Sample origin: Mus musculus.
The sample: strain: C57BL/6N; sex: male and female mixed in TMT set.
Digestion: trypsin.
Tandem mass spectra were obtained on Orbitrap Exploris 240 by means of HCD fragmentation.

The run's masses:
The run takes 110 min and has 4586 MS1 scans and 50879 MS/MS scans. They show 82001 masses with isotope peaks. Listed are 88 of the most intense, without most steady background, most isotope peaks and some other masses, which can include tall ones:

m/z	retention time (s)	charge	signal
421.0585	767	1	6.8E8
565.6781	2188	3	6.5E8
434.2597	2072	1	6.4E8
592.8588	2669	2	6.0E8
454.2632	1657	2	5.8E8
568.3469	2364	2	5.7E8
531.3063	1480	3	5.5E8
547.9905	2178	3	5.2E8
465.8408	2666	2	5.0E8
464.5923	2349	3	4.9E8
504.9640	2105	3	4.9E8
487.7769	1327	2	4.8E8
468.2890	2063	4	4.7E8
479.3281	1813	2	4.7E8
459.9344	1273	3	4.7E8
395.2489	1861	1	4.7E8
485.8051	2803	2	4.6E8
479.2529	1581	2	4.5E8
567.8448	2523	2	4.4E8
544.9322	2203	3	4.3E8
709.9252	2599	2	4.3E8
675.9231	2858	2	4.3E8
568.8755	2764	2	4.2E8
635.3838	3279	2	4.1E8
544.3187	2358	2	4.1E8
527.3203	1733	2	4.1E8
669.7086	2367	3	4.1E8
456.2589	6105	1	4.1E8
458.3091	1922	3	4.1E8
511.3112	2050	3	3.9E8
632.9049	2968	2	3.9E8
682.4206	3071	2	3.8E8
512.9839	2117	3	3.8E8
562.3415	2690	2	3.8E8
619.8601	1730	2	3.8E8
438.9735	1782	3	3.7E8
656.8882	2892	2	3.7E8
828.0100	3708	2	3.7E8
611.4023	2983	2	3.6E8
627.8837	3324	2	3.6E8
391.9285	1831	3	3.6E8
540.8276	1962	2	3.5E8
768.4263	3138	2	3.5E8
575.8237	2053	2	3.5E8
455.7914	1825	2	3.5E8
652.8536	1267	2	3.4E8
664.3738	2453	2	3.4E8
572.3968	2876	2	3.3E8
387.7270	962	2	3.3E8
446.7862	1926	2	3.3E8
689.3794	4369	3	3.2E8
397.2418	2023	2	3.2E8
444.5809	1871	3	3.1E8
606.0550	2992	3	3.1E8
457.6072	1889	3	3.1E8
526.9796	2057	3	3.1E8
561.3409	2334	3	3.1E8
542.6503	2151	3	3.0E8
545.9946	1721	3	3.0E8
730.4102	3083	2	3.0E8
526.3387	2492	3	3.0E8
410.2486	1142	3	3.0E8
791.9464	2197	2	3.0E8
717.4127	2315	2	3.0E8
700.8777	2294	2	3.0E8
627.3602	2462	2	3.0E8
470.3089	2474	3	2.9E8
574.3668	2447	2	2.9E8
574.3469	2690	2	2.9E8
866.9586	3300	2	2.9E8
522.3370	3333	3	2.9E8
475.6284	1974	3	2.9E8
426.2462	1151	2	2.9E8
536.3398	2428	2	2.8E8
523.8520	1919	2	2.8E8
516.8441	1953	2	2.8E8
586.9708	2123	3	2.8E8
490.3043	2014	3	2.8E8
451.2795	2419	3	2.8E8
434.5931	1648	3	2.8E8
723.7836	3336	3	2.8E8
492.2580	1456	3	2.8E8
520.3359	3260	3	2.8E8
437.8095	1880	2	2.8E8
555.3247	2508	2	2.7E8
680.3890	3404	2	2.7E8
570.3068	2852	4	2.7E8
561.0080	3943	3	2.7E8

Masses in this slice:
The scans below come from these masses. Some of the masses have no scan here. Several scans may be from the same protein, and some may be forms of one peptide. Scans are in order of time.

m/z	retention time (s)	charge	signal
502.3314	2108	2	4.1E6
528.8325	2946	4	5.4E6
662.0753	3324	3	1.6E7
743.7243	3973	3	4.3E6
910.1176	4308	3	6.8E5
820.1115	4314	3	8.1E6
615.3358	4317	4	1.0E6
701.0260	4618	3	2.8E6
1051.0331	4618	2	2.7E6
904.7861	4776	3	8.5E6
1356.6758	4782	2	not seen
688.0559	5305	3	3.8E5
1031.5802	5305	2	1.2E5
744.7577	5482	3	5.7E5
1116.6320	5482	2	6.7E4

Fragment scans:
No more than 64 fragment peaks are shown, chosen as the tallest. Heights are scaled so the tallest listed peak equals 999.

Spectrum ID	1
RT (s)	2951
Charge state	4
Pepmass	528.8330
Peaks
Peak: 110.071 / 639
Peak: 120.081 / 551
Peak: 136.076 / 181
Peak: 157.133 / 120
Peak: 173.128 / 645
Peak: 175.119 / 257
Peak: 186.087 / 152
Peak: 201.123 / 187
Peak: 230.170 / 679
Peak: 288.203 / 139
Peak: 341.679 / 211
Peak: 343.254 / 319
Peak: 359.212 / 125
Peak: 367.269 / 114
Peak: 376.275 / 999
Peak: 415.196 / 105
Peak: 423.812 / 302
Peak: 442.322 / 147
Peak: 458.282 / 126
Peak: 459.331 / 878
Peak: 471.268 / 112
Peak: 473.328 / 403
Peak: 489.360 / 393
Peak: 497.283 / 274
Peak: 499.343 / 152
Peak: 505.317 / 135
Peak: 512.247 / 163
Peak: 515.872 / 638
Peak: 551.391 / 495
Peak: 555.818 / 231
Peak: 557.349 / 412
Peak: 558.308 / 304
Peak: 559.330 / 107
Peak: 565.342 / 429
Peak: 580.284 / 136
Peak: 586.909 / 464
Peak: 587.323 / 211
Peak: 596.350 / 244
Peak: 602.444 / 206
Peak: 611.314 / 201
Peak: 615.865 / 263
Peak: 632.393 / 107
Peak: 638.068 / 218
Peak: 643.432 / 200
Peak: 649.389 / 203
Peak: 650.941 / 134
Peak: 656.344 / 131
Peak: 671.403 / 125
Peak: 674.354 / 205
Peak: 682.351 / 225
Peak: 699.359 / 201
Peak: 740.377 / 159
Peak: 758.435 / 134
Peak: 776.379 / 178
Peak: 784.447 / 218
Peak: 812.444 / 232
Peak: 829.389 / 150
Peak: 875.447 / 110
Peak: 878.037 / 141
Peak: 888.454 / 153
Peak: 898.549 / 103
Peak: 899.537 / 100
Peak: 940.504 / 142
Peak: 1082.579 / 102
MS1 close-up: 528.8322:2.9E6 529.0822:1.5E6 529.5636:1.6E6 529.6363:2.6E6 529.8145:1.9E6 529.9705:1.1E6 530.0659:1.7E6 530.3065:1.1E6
Peptide call: SINRPMLQAAIALK[TMT6plex]K[TMT6plex] (99%)
Annotated peaks: a2 (173.128), b2 (201.123), tag ion (230.170), y2 2+ (367.269), y1 (376.275), y3 2+ (423.812), y4 2+ (459.331), b4 (471.268), y5 2+ (515.872), y6 2+ (551.391), y7 2+ (586.909), y13 3+ (638.068), y8 2+ (650.941), b6 (699.359), a7 (784.447), b7 (812.444), b8 (940.504), b10 (1082.579)

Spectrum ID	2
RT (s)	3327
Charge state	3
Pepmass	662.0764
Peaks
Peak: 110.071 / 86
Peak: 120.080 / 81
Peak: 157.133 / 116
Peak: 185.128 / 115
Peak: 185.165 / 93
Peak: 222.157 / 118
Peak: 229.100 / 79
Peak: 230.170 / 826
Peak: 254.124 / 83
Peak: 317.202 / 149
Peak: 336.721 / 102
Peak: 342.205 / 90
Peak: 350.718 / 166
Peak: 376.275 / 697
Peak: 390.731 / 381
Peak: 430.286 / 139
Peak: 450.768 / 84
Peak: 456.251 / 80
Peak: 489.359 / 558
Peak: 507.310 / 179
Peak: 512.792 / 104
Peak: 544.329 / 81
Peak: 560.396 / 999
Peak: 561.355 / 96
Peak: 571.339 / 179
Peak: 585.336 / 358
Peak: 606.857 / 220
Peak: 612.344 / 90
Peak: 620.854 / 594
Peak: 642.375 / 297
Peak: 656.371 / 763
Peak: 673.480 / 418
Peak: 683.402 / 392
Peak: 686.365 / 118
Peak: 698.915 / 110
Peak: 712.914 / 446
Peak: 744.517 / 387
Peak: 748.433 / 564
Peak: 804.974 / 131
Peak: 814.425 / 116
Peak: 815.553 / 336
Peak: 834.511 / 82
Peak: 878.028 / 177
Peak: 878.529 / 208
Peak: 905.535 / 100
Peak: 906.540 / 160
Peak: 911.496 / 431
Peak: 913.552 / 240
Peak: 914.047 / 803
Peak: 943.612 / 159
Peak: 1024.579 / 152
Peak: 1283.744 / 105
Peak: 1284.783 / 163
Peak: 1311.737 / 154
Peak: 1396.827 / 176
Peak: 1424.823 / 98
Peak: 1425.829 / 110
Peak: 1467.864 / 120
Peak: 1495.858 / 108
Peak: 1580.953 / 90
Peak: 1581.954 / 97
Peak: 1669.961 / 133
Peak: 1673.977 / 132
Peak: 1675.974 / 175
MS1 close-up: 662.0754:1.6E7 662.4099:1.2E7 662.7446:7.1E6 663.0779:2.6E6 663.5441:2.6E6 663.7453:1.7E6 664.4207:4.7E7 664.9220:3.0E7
Peptide call: [TMT6plex]-SINRPMLQAAIALK[TMT6plex] (99%)
Annotated peaks: internal-AI-CO (157.133), internal-AI (185.128), internal-PM (229.100), tag ion (230.170), b1 (317.202), b4-NH3 2+ (342.205), b4 2+ (350.718), y1 (376.275), b5-NH3 2+ (390.731), b2 (430.286), b6-NH3 2+ (456.251), y2 (489.359), b7-NH3 2+ (512.792), b3 (544.329), y3 (560.396), b8 2+ (585.336), b9-NH3 2+ (612.344), b9 2+ (620.854), b10 2+ (656.371), y4 (673.480), b4-NH3 (683.402), b11 2+ (712.914), y5 (744.517), b12 2+ (748.433), b13 2+ (804.974), y6 (815.553), y13 2+ (834.511), b6-NH3 (911.496), y7 (943.612), b7-NH3 (1024.579), a10 (1283.744), y10 (1284.783), b10 (1311.737), a11 (1396.827), b11 (1424.823), b11 M+1 (1425.829), a12 (1467.864), b12 (1495.858)

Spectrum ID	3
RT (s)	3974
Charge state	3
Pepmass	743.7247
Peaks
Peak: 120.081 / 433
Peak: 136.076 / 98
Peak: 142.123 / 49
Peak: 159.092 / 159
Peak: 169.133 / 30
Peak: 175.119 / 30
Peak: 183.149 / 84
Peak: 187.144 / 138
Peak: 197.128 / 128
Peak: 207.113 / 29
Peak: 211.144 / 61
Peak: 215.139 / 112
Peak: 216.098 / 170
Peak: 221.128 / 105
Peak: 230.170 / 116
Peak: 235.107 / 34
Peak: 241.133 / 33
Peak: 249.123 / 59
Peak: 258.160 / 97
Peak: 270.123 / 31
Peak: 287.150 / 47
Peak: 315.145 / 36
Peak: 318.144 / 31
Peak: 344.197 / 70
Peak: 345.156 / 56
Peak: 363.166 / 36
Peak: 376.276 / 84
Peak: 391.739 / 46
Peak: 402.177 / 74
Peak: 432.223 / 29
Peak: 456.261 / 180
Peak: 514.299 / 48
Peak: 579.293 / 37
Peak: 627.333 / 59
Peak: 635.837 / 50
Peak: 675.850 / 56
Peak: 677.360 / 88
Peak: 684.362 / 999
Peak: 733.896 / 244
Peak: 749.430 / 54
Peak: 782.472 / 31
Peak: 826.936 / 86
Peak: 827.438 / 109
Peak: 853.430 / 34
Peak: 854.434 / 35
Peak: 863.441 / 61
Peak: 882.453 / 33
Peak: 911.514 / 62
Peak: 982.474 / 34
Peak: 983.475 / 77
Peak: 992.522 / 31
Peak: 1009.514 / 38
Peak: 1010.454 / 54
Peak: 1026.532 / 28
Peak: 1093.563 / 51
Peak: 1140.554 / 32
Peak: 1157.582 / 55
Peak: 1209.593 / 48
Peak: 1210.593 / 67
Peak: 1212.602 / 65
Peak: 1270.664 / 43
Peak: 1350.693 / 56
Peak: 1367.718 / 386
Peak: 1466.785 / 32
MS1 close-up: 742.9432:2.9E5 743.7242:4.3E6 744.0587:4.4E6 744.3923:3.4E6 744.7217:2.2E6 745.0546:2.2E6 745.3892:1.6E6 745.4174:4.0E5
Peptide call: ITFSQWVPLMDESYRK[TMT6plex] (99%)
Annotated peaks: immonium F (120.081), immonium Y (136.076), immonium W (159.092), internal-PL-CO (183.149), a2 (187.144), b2-H2O (197.128), internal-FS-CO (207.113), internal-PL (211.144), b2 (215.139), internal-SQ (216.098), internal-TF-CO (221.128), tag ion (230.170), internal-FS (235.107), internal-TF (249.123), internal-QW-CO (287.150), internal-QW (315.145), b3-H2O (344.197), internal-FSQ-H2O (345.156), internal-FSQ (363.166), y1 (376.276), y4 2+ (391.739), internal-SQW (402.177), y5 2+ (456.261), y7 2+ (579.293), y8 2+ (635.837), y9-NH3 2+ (675.850), y9 2+ (684.362), y10 2+ (733.896), y4 (782.472), y11 2+ (826.936), y11 2+ M+1 (827.438), y12-NH3 2+ (882.453), y5 (911.514), y6-NH3 (1009.514), y6 (1026.532), y7-NH3 (1140.554), y7 (1157.582), y8 (1270.664), y9-NH3 (1350.693), y9 (1367.718), y10 (1466.785)

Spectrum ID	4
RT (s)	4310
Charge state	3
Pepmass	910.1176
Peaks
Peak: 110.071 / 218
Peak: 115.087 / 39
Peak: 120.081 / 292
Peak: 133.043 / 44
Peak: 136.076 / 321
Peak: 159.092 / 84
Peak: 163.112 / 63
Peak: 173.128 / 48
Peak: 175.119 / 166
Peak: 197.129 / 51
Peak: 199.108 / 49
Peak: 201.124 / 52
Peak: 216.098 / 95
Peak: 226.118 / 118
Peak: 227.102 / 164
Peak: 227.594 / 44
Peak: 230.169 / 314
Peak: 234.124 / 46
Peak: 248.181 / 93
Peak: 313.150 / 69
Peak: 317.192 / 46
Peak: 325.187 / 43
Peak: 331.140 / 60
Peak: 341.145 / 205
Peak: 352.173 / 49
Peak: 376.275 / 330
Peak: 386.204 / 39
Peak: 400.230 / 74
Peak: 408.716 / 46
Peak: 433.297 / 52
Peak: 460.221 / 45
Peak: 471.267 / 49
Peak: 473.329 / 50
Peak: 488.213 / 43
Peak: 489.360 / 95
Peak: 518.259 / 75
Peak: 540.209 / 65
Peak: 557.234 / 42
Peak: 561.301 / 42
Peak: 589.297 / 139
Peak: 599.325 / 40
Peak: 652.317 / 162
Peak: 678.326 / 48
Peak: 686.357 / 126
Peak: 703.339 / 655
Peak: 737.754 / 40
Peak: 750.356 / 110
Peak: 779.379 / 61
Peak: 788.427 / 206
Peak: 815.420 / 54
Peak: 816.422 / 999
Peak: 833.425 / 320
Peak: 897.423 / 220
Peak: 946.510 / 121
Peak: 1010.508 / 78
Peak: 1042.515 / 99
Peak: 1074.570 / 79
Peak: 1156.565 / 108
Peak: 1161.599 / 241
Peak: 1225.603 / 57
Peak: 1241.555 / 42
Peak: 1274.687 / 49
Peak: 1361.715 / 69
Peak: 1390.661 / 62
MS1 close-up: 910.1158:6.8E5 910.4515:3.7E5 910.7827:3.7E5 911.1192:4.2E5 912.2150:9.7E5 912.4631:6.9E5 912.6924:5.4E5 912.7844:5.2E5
Peptide call: [TMT6plex]-AC[Carbamidomethyl]GANLPENFSISQIFSQAM[Oxidation]AAR (99%)
Annotated peaks: immonium F (120.081), immonium C(cam) (133.043), y1 (175.119), tag ion (230.169), y3 (317.192), internal-NLP (325.187), internal-PEN (341.145), y4-CH4SO (400.230), y5-CH4SO (471.267), internal-PENF (488.213), b3 (518.259), a4 (561.301), b4 (589.297), y6-CH4SO (599.325), y7-CH4SO (686.357), b5 (703.339), y7 (750.356), a6 (788.427), b6 (816.422), y8-CH4SO (833.425), y8 (897.423), y9-CH4SO (946.510), y9 (1010.508), b8 (1042.515), y10-CH4SO (1074.570), b9 (1156.565), y11-CH4SO (1161.599), y11 (1225.603), y12-CH4SO (1274.687), y13-CH4SO (1361.715), b11 (1390.661)

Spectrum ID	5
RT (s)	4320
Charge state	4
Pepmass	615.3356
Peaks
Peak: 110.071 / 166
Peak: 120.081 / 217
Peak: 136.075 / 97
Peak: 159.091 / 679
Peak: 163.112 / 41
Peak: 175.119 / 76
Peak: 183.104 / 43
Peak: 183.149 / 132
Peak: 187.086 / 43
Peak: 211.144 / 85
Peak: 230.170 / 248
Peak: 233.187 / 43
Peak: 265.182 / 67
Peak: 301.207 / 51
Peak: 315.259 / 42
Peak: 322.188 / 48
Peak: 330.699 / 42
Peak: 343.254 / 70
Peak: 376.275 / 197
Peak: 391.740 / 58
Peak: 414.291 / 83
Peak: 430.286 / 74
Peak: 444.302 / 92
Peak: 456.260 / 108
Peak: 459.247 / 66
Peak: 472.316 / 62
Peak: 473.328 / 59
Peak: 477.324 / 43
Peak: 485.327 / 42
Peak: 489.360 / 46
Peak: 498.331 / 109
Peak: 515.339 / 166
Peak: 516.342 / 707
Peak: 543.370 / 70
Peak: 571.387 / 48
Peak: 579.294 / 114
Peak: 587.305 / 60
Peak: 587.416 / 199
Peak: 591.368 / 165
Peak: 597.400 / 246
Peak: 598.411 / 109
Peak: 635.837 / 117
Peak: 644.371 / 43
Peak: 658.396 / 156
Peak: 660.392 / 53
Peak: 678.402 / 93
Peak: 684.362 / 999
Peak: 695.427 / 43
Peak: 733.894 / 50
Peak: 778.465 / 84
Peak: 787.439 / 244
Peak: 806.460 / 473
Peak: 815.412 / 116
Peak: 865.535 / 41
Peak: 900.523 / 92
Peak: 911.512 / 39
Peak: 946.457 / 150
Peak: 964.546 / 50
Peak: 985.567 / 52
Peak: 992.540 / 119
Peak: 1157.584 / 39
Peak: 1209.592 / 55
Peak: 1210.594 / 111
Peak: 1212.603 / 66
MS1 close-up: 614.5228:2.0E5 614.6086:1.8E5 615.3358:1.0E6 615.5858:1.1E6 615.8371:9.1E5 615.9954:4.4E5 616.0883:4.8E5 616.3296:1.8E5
Against scan 3, the neutral mass is about 229.16 Da heavier. Recurring here: scan 3's y4 2+, y5, y5 2+, y7, y7 2+, y8 2+, y9 2+ and y10 2+. Shifted by that mass: scan 3's b2 to 444.302.
Peptide call: [TMT6plex]-ITFSQWVPLMDESYRK[TMT6plex] (99%)
Annotated peaks: immonium F (120.081), immonium Y (136.075), immonium W (159.091), internal-PL-CO (183.149), internal-PL (211.144), tag ion (230.170), a1 (315.259), b1 (343.254), y1 (376.275), y4 2+ (391.740), b2 (444.302), y5 2+ (456.260), y7 2+ (579.294), b3 (591.368), y8 2+ (635.837), b4-H2O (660.392), b4 (678.402), y9 2+ (684.362), y10 2+ (733.894), a5 (778.465), b5 (806.460), y5 (911.512), a6 (964.546), b6 (992.540), y7 (1157.584)

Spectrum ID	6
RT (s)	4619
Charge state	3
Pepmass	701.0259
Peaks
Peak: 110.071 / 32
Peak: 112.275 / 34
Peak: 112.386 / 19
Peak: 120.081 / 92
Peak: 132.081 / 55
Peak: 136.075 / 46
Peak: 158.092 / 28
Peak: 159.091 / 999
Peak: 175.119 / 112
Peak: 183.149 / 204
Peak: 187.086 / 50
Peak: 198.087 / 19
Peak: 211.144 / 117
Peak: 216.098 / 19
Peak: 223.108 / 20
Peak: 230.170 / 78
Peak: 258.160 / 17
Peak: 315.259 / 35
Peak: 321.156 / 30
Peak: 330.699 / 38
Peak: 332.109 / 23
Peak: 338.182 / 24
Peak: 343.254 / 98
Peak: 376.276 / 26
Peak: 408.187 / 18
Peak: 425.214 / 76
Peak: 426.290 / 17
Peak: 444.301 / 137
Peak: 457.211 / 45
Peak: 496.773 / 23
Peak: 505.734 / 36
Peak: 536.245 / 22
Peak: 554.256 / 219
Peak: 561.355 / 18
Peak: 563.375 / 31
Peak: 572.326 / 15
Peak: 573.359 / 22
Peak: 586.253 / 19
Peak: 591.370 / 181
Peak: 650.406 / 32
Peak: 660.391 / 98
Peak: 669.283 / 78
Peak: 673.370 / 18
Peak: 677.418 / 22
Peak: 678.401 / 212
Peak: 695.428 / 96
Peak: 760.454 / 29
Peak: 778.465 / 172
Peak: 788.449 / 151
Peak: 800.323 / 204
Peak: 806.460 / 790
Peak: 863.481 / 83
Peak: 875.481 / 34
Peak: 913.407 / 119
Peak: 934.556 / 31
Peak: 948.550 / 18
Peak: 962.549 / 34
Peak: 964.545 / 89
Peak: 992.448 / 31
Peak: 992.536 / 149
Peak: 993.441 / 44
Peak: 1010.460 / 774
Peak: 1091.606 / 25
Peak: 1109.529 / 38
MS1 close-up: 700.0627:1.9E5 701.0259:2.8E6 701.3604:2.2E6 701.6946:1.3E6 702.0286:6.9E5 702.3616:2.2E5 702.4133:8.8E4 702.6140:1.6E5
Compared with scan 5, the neutral mass is about 357.26 Da lighter. Shared peaks include scan 5's b1, b2, b3, b4, b5 and b6. Shifted by that mass, divided by the ion's charge: scan 5's y5 to 554.256 (y4 here), y7 to 800.323 (y6 here), y8 2+ to 457.211 (y7 2+ here), y9 2+ to 505.734 (y8 2+ here).
Peptide call: [TMT6plex]-ITFSQWVPLMDESYR (99%)
Annotated peaks: immonium F (120.081), immonium Y (136.075), y1-NH3 (158.092), immonium W (159.091), y1 (175.119), internal-PL-CO (183.149), internal-SQ-H2O (198.087), internal-PL (211.144), internal-SQ (216.098), tag ion (230.170), a1 (315.259), y2-NH3 (321.156), internal-DES (332.109), y2 (338.182), b1 (343.254), y3-NH3 (408.187), y3 (425.214), b2-H2O (426.290), b2 (444.301), y7 2+ (457.211), y8 2+ (505.734), y4-H2O (536.245), y4 (554.256), a3 (563.375), b3-H2O (573.359), internal-PLMDE (586.253), b3 (591.370), a4 (650.406), b4-H2O (660.391), y5 (669.283), b4 (678.401), a5 (778.465), b5-H2O (788.449), y6 (800.323), b5 (806.460), y7 (913.407), a6 (964.545), y8-H2O (992.448), b6 (992.536), y8-NH3 (993.441), y8 (1010.460), b7 (1091.606), y9 (1109.529)

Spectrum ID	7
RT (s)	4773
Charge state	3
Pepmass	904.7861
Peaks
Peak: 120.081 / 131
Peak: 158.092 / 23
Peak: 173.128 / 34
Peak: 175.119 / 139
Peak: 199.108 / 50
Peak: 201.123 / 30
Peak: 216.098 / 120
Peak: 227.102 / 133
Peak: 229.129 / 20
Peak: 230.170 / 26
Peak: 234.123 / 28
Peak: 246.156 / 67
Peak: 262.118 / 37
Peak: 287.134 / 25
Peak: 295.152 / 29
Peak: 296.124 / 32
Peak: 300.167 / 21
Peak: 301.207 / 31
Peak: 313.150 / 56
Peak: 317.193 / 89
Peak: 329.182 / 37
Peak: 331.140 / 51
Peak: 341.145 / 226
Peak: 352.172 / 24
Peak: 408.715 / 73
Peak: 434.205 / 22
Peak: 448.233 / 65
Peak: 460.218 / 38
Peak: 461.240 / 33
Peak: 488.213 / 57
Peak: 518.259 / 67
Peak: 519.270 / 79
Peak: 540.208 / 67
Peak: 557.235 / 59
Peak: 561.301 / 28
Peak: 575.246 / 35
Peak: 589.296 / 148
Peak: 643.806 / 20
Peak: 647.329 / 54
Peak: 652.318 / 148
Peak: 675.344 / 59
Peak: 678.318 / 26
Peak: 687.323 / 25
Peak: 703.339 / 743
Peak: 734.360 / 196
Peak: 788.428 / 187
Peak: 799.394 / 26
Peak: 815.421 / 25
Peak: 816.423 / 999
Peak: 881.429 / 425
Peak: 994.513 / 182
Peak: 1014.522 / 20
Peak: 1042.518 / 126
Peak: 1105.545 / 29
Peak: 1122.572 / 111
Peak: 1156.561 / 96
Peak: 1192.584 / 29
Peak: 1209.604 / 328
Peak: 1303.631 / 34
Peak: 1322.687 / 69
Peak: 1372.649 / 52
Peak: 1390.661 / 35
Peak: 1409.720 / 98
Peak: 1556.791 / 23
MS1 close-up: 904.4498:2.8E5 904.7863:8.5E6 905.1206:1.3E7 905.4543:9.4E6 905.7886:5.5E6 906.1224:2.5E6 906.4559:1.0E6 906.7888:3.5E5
Against scan 4, the neutral mass is about 15.99 Da lighter. Recurring here: that scan's b4, b5, b6, b8, b9, b11, y1 and y3. Shifted by that mass: that scan's y7 to 734.360, y8 to 881.429, y9 to 994.513, y11 to 1209.604.
Peptide call: [TMT6plex]-AC[Carbamidomethyl]GANLPENFSISQIFSQAMAAR (99%)
Annotated peaks: immonium F (120.081), y1-NH3 (158.092), internal-SI-CO (173.128), y1 (175.119), internal-PE-CO (199.108), internal-SI (201.123), internal-SQ (216.098), internal-PE (227.102), y2-NH3 (229.129), tag ion (230.170), internal-NF-CO (234.123), y2 (246.156), internal-NF (262.118), internal-SQA (287.134), y3-NH3 (300.167), b1 (301.207), y3 (317.193), internal-ISQ (329.182), internal-QAM (331.140), internal-PEN (341.145), internal-FSQA (434.205), y4 (448.233), b2 (461.240), internal-PENF (488.213), b3 (518.259), y5 (519.270), a4 (561.301), internal-PENFS (575.246), b4 (589.296), y6 (647.329), a5 (675.344), b5 (703.339), y7 (734.360), a6 (788.428), b6-NH3 (799.394), b6 (816.423), y8 (881.429), y9 (994.513), a8 (1014.522), b8 (1042.518), y10-NH3 (1105.545), y10 (1122.572), b9 (1156.561), y11-NH3 (1192.584), y11 (1209.604), b10 (1303.631), y12 (1322.687), b11-H2O (1372.649), b11 (1390.661), y13 (1409.720), y14 (1556.791)

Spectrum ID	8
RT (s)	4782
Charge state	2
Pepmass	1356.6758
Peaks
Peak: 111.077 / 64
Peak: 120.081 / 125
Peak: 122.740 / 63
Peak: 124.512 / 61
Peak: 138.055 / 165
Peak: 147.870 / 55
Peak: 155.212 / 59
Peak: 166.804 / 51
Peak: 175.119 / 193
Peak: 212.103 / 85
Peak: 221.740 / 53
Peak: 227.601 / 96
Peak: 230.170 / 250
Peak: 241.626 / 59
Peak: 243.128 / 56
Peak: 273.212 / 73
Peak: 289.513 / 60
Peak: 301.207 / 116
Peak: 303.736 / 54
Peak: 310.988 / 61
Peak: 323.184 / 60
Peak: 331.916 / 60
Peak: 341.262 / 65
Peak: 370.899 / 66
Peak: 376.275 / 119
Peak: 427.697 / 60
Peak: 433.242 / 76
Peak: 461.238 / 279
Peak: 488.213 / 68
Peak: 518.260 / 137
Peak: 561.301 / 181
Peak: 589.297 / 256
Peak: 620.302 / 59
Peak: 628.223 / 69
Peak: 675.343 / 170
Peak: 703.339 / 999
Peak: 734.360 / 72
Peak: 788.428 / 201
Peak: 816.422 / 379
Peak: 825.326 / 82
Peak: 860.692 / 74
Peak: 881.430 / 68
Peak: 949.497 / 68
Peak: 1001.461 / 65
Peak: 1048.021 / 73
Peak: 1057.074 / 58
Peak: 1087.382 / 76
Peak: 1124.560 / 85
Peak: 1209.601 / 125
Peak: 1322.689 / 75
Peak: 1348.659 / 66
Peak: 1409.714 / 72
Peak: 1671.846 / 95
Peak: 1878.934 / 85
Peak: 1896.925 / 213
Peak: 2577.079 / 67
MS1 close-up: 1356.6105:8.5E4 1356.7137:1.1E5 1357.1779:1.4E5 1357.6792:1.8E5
Same neutral mass as scan 7, in a different charge state and at about the same time. Recurring here: scan 7's b5, b6, y1, y7, y8, y11, y12 and y13.
Peptide call: [TMT6plex]-AC[Carbamidomethyl]GANLPENFSISQIFSQAMAAR (99%)
Annotated peaks: immonium F (120.081), y1 (175.119), tag ion (230.170), a1 (273.212), b1 (301.207), a2 (433.242), b2 (461.238), internal-PENF (488.213), b3 (518.260), a4 (561.301), b4 (589.297), a5 (675.343), b5 (703.339), y7 (734.360), a6 (788.428), b6 (816.422), y8 (881.430), y11 (1209.601), y12 (1322.689), y13 (1409.714), y17 (1896.925)

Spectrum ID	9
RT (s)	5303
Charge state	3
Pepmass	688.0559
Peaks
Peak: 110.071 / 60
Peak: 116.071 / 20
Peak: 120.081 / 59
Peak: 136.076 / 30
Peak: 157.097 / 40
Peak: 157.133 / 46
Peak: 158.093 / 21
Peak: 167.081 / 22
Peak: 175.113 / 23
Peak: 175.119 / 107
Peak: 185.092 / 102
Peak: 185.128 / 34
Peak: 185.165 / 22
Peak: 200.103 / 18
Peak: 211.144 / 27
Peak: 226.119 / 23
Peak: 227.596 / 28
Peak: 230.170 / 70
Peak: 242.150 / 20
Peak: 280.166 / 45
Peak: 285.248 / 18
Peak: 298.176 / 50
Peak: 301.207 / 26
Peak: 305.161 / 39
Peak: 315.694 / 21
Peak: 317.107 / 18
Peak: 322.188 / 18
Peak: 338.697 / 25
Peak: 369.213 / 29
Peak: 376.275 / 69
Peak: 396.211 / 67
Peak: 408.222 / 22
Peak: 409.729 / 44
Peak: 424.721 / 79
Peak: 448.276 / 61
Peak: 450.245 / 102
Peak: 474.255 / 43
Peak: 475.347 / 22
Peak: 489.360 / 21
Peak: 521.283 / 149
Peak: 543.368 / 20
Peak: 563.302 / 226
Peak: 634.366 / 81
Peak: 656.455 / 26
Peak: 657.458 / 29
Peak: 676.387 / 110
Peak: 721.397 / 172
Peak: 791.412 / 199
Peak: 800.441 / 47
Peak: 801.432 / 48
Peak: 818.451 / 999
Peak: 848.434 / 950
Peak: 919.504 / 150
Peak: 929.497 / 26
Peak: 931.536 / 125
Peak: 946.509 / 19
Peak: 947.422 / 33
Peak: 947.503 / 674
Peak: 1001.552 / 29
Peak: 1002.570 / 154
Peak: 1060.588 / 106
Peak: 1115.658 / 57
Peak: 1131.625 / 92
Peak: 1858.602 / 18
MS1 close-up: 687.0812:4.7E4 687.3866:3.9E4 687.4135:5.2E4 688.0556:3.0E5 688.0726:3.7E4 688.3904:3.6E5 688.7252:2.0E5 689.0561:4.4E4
Peptide call: [TMT6plex]-AFDLDGVLALPSIAGAFR (99%)
Annotated peaks: immonium F (120.081), internal-GV (157.097), internal-LA-CO (157.133), y1-NH3 (158.093), internal-PS-H2O (167.081), y1 (175.119), internal-PS (185.092), internal-LA (185.128), internal-AGA (200.103), internal-LP (211.144), tag ion (230.170), internal-IAG (242.150), internal-LPS-H2O (280.166), internal-LPS (298.176), b1 (301.207), y2-NH3 (305.161), y2 (322.188), internal-ALPS (369.213), y8 2+ (409.729), b2 (448.276), y4 (450.245), y5 (521.283), b3 (563.302), y6 (634.366), b4 (676.387), y7 (721.397), b5 (791.412), y8-H2O (800.441), y8-NH3 (801.432), y8 (818.451), b6 (848.434), a7 (919.504), b7-H2O (929.497), y9 (931.536), b7 (947.503), y10 (1002.570), b8 (1060.588), y11 (1115.658), b9 (1131.625)

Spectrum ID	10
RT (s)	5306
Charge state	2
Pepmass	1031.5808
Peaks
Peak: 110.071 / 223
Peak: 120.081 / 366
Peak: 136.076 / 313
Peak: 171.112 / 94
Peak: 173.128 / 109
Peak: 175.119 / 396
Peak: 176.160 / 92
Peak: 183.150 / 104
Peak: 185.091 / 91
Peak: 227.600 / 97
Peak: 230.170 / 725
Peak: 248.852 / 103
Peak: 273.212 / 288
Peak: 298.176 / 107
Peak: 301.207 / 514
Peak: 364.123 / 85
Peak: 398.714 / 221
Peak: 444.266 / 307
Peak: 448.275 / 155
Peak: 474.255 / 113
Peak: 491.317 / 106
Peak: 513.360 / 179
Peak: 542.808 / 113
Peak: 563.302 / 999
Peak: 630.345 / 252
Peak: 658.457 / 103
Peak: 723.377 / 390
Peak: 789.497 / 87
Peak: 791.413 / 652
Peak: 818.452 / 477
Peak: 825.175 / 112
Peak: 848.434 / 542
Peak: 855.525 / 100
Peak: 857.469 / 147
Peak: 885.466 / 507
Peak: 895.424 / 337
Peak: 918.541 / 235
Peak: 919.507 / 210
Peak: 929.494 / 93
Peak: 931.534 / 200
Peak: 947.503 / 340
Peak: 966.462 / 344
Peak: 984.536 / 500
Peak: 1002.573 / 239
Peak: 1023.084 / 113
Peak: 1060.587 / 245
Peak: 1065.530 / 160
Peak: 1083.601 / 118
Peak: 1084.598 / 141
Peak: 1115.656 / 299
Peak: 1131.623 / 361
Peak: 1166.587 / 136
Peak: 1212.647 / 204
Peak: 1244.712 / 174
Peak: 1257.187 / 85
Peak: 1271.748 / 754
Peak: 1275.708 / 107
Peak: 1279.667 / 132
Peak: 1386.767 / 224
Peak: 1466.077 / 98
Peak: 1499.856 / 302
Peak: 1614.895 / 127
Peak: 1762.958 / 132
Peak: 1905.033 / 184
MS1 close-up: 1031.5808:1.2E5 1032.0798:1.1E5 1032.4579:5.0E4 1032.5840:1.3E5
Same neutral mass as scan 9, at another charge and at about the same time. The peaks in common include that scan's b7, b8, b9, y1, y8, y9, y10 and y11.
Peptide call: [TMT6plex]-AFDLDGVLALPSIAGAFR (99%)
Annotated peaks: immonium F (120.081), y1 (175.119), internal-PS (185.091), tag ion (230.170), a1 (273.212), internal-LPS (298.176), b1 (301.207), b2 (448.275), b3 (563.302), b5 (791.413), y8 (818.452), b6 (848.434), a7 (919.507), b7-H2O (929.494), y9 (931.534), b7 (947.503), y10 (1002.573), b8 (1060.587), y11 (1115.656), b9 (1131.623), b10 (1244.712), y13 (1271.748), y14 (1386.767), y15 (1499.856), y16 (1614.895)

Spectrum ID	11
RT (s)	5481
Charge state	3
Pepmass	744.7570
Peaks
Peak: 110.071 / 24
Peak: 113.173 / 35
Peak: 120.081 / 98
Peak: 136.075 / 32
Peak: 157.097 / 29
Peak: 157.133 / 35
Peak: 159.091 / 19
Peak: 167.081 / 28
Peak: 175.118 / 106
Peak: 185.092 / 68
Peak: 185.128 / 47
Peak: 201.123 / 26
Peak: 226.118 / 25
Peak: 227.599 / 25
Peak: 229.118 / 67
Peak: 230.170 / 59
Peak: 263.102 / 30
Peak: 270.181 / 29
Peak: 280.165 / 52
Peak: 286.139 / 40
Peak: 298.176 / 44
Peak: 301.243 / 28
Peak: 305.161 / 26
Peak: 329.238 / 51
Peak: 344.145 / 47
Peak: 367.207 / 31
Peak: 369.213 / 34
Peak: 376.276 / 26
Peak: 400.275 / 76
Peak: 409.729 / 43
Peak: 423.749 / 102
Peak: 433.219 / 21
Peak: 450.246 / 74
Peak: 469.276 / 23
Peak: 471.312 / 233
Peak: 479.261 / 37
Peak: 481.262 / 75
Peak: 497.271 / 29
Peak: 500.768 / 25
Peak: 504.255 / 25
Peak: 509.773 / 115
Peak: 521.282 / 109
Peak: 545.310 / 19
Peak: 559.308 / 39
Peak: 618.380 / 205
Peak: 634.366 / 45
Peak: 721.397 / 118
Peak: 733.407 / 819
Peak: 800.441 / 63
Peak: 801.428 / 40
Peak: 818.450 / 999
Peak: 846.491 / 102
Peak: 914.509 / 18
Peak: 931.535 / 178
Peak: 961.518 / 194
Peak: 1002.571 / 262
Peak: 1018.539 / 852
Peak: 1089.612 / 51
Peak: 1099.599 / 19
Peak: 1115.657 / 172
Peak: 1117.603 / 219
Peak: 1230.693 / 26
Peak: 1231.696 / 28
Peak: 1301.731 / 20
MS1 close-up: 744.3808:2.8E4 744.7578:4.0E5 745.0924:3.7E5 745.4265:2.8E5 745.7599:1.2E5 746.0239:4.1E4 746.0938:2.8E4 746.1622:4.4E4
Against scan 10, the neutral mass is about 170.10 Da heavier. The peaks in common include that scan's y1, y8, y9, y10 and y11. Shifted by that mass: that scan's b1 to 471.312 (b3 here), b2 to 618.380 (b4 here), b3 to 733.407 (b5 here), b5 to 961.518 (b7 here), b6 to 1018.539 (b8 here).
Peptide call: [TMT6plex]-VAAFDLDGVLALPSIAGAFR (99%)
Annotated peaks: immonium F (120.081), internal-GV (157.097), internal-LA-CO (157.133), internal-PS-H2O (167.081), y1 (175.118), internal-PS (185.092), internal-LA (185.128), internal-SI (201.123), internal-DL (229.118), tag ion (230.170), internal-FD (263.102), internal-GVL (270.181), internal-LPS-H2O (280.165), internal-LDG (286.139), internal-LPS (298.176), a1 (301.243), y2-NH3 (305.161), b1 (329.238), internal-DLD (344.145), internal-ALPS (369.213), b2 (400.275), y8 2+ (409.729), y4-NH3 (433.219), y4 (450.246), b3 (471.312), internal-PSIAGA (497.271), y5-NH3 (504.255), y5 (521.282), b4 (618.380), y6 (634.366), y7 (721.397), b5 (733.407), y8-H2O (800.441), y8-NH3 (801.428), y8 (818.450), b6 (846.491), y9-NH3 (914.509), y9 (931.535), b7 (961.518), y10 (1002.571), b8 (1018.539), a9 (1089.612), b9-H2O (1099.599), y11 (1115.657), b9 (1117.603), b10 (1230.693), b10 M+1 (1231.696), b11 (1301.731)

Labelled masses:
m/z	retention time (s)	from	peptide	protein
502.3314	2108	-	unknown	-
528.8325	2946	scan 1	SINRPMLQAAIALK[TMT6plex]K[TMT6plex]	Ephx2
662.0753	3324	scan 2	[TMT6plex]-SINRPMLQAAIALK[TMT6plex]	Ephx2
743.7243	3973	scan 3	ITFSQWVPLMDESYRK[TMT6plex]	Ephx2
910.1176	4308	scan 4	[TMT6plex]-AC[Carbamidomethyl]GANLPENFSISQIFSQAM[Oxidation]AAR	Ephx2
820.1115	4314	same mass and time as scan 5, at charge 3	[TMT6plex]-ITFSQWVPLMDESYRK[TMT6plex]	Ephx2
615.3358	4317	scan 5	[TMT6plex]-ITFSQWVPLMDESYRK[TMT6plex]	Ephx2
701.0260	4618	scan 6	[TMT6plex]-ITFSQWVPLMDESYR	Ephx2
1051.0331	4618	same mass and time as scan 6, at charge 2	[TMT6plex]-ITFSQWVPLMDESYR	Ephx2
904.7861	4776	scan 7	[TMT6plex]-AC[Carbamidomethyl]GANLPENFSISQIFSQAMAAR	Ephx2
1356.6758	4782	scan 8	[TMT6plex]-AC[Carbamidomethyl]GANLPENFSISQIFSQAMAAR	Ephx2
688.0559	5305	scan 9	[TMT6plex]-AFDLDGVLALPSIAGAFR	Ephx2
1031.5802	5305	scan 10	[TMT6plex]-AFDLDGVLALPSIAGAFR	Ephx2
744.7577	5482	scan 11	[TMT6plex]-VAAFDLDGVLALPSIAGAFR	Ephx2
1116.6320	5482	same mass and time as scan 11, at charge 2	[TMT6plex]-VAAFDLDGVLALPSIAGAFR	Ephx2

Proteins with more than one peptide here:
- Scans 1, 2, 3, 4, 5, 6, 7, 8, 9, 10 and 11: 7 peptides of Bifunctional epoxide hydrolase 2 (Ephx2, P34914). These scans cover residues 5-24, 58-73 and 77-114 of its 554 residues.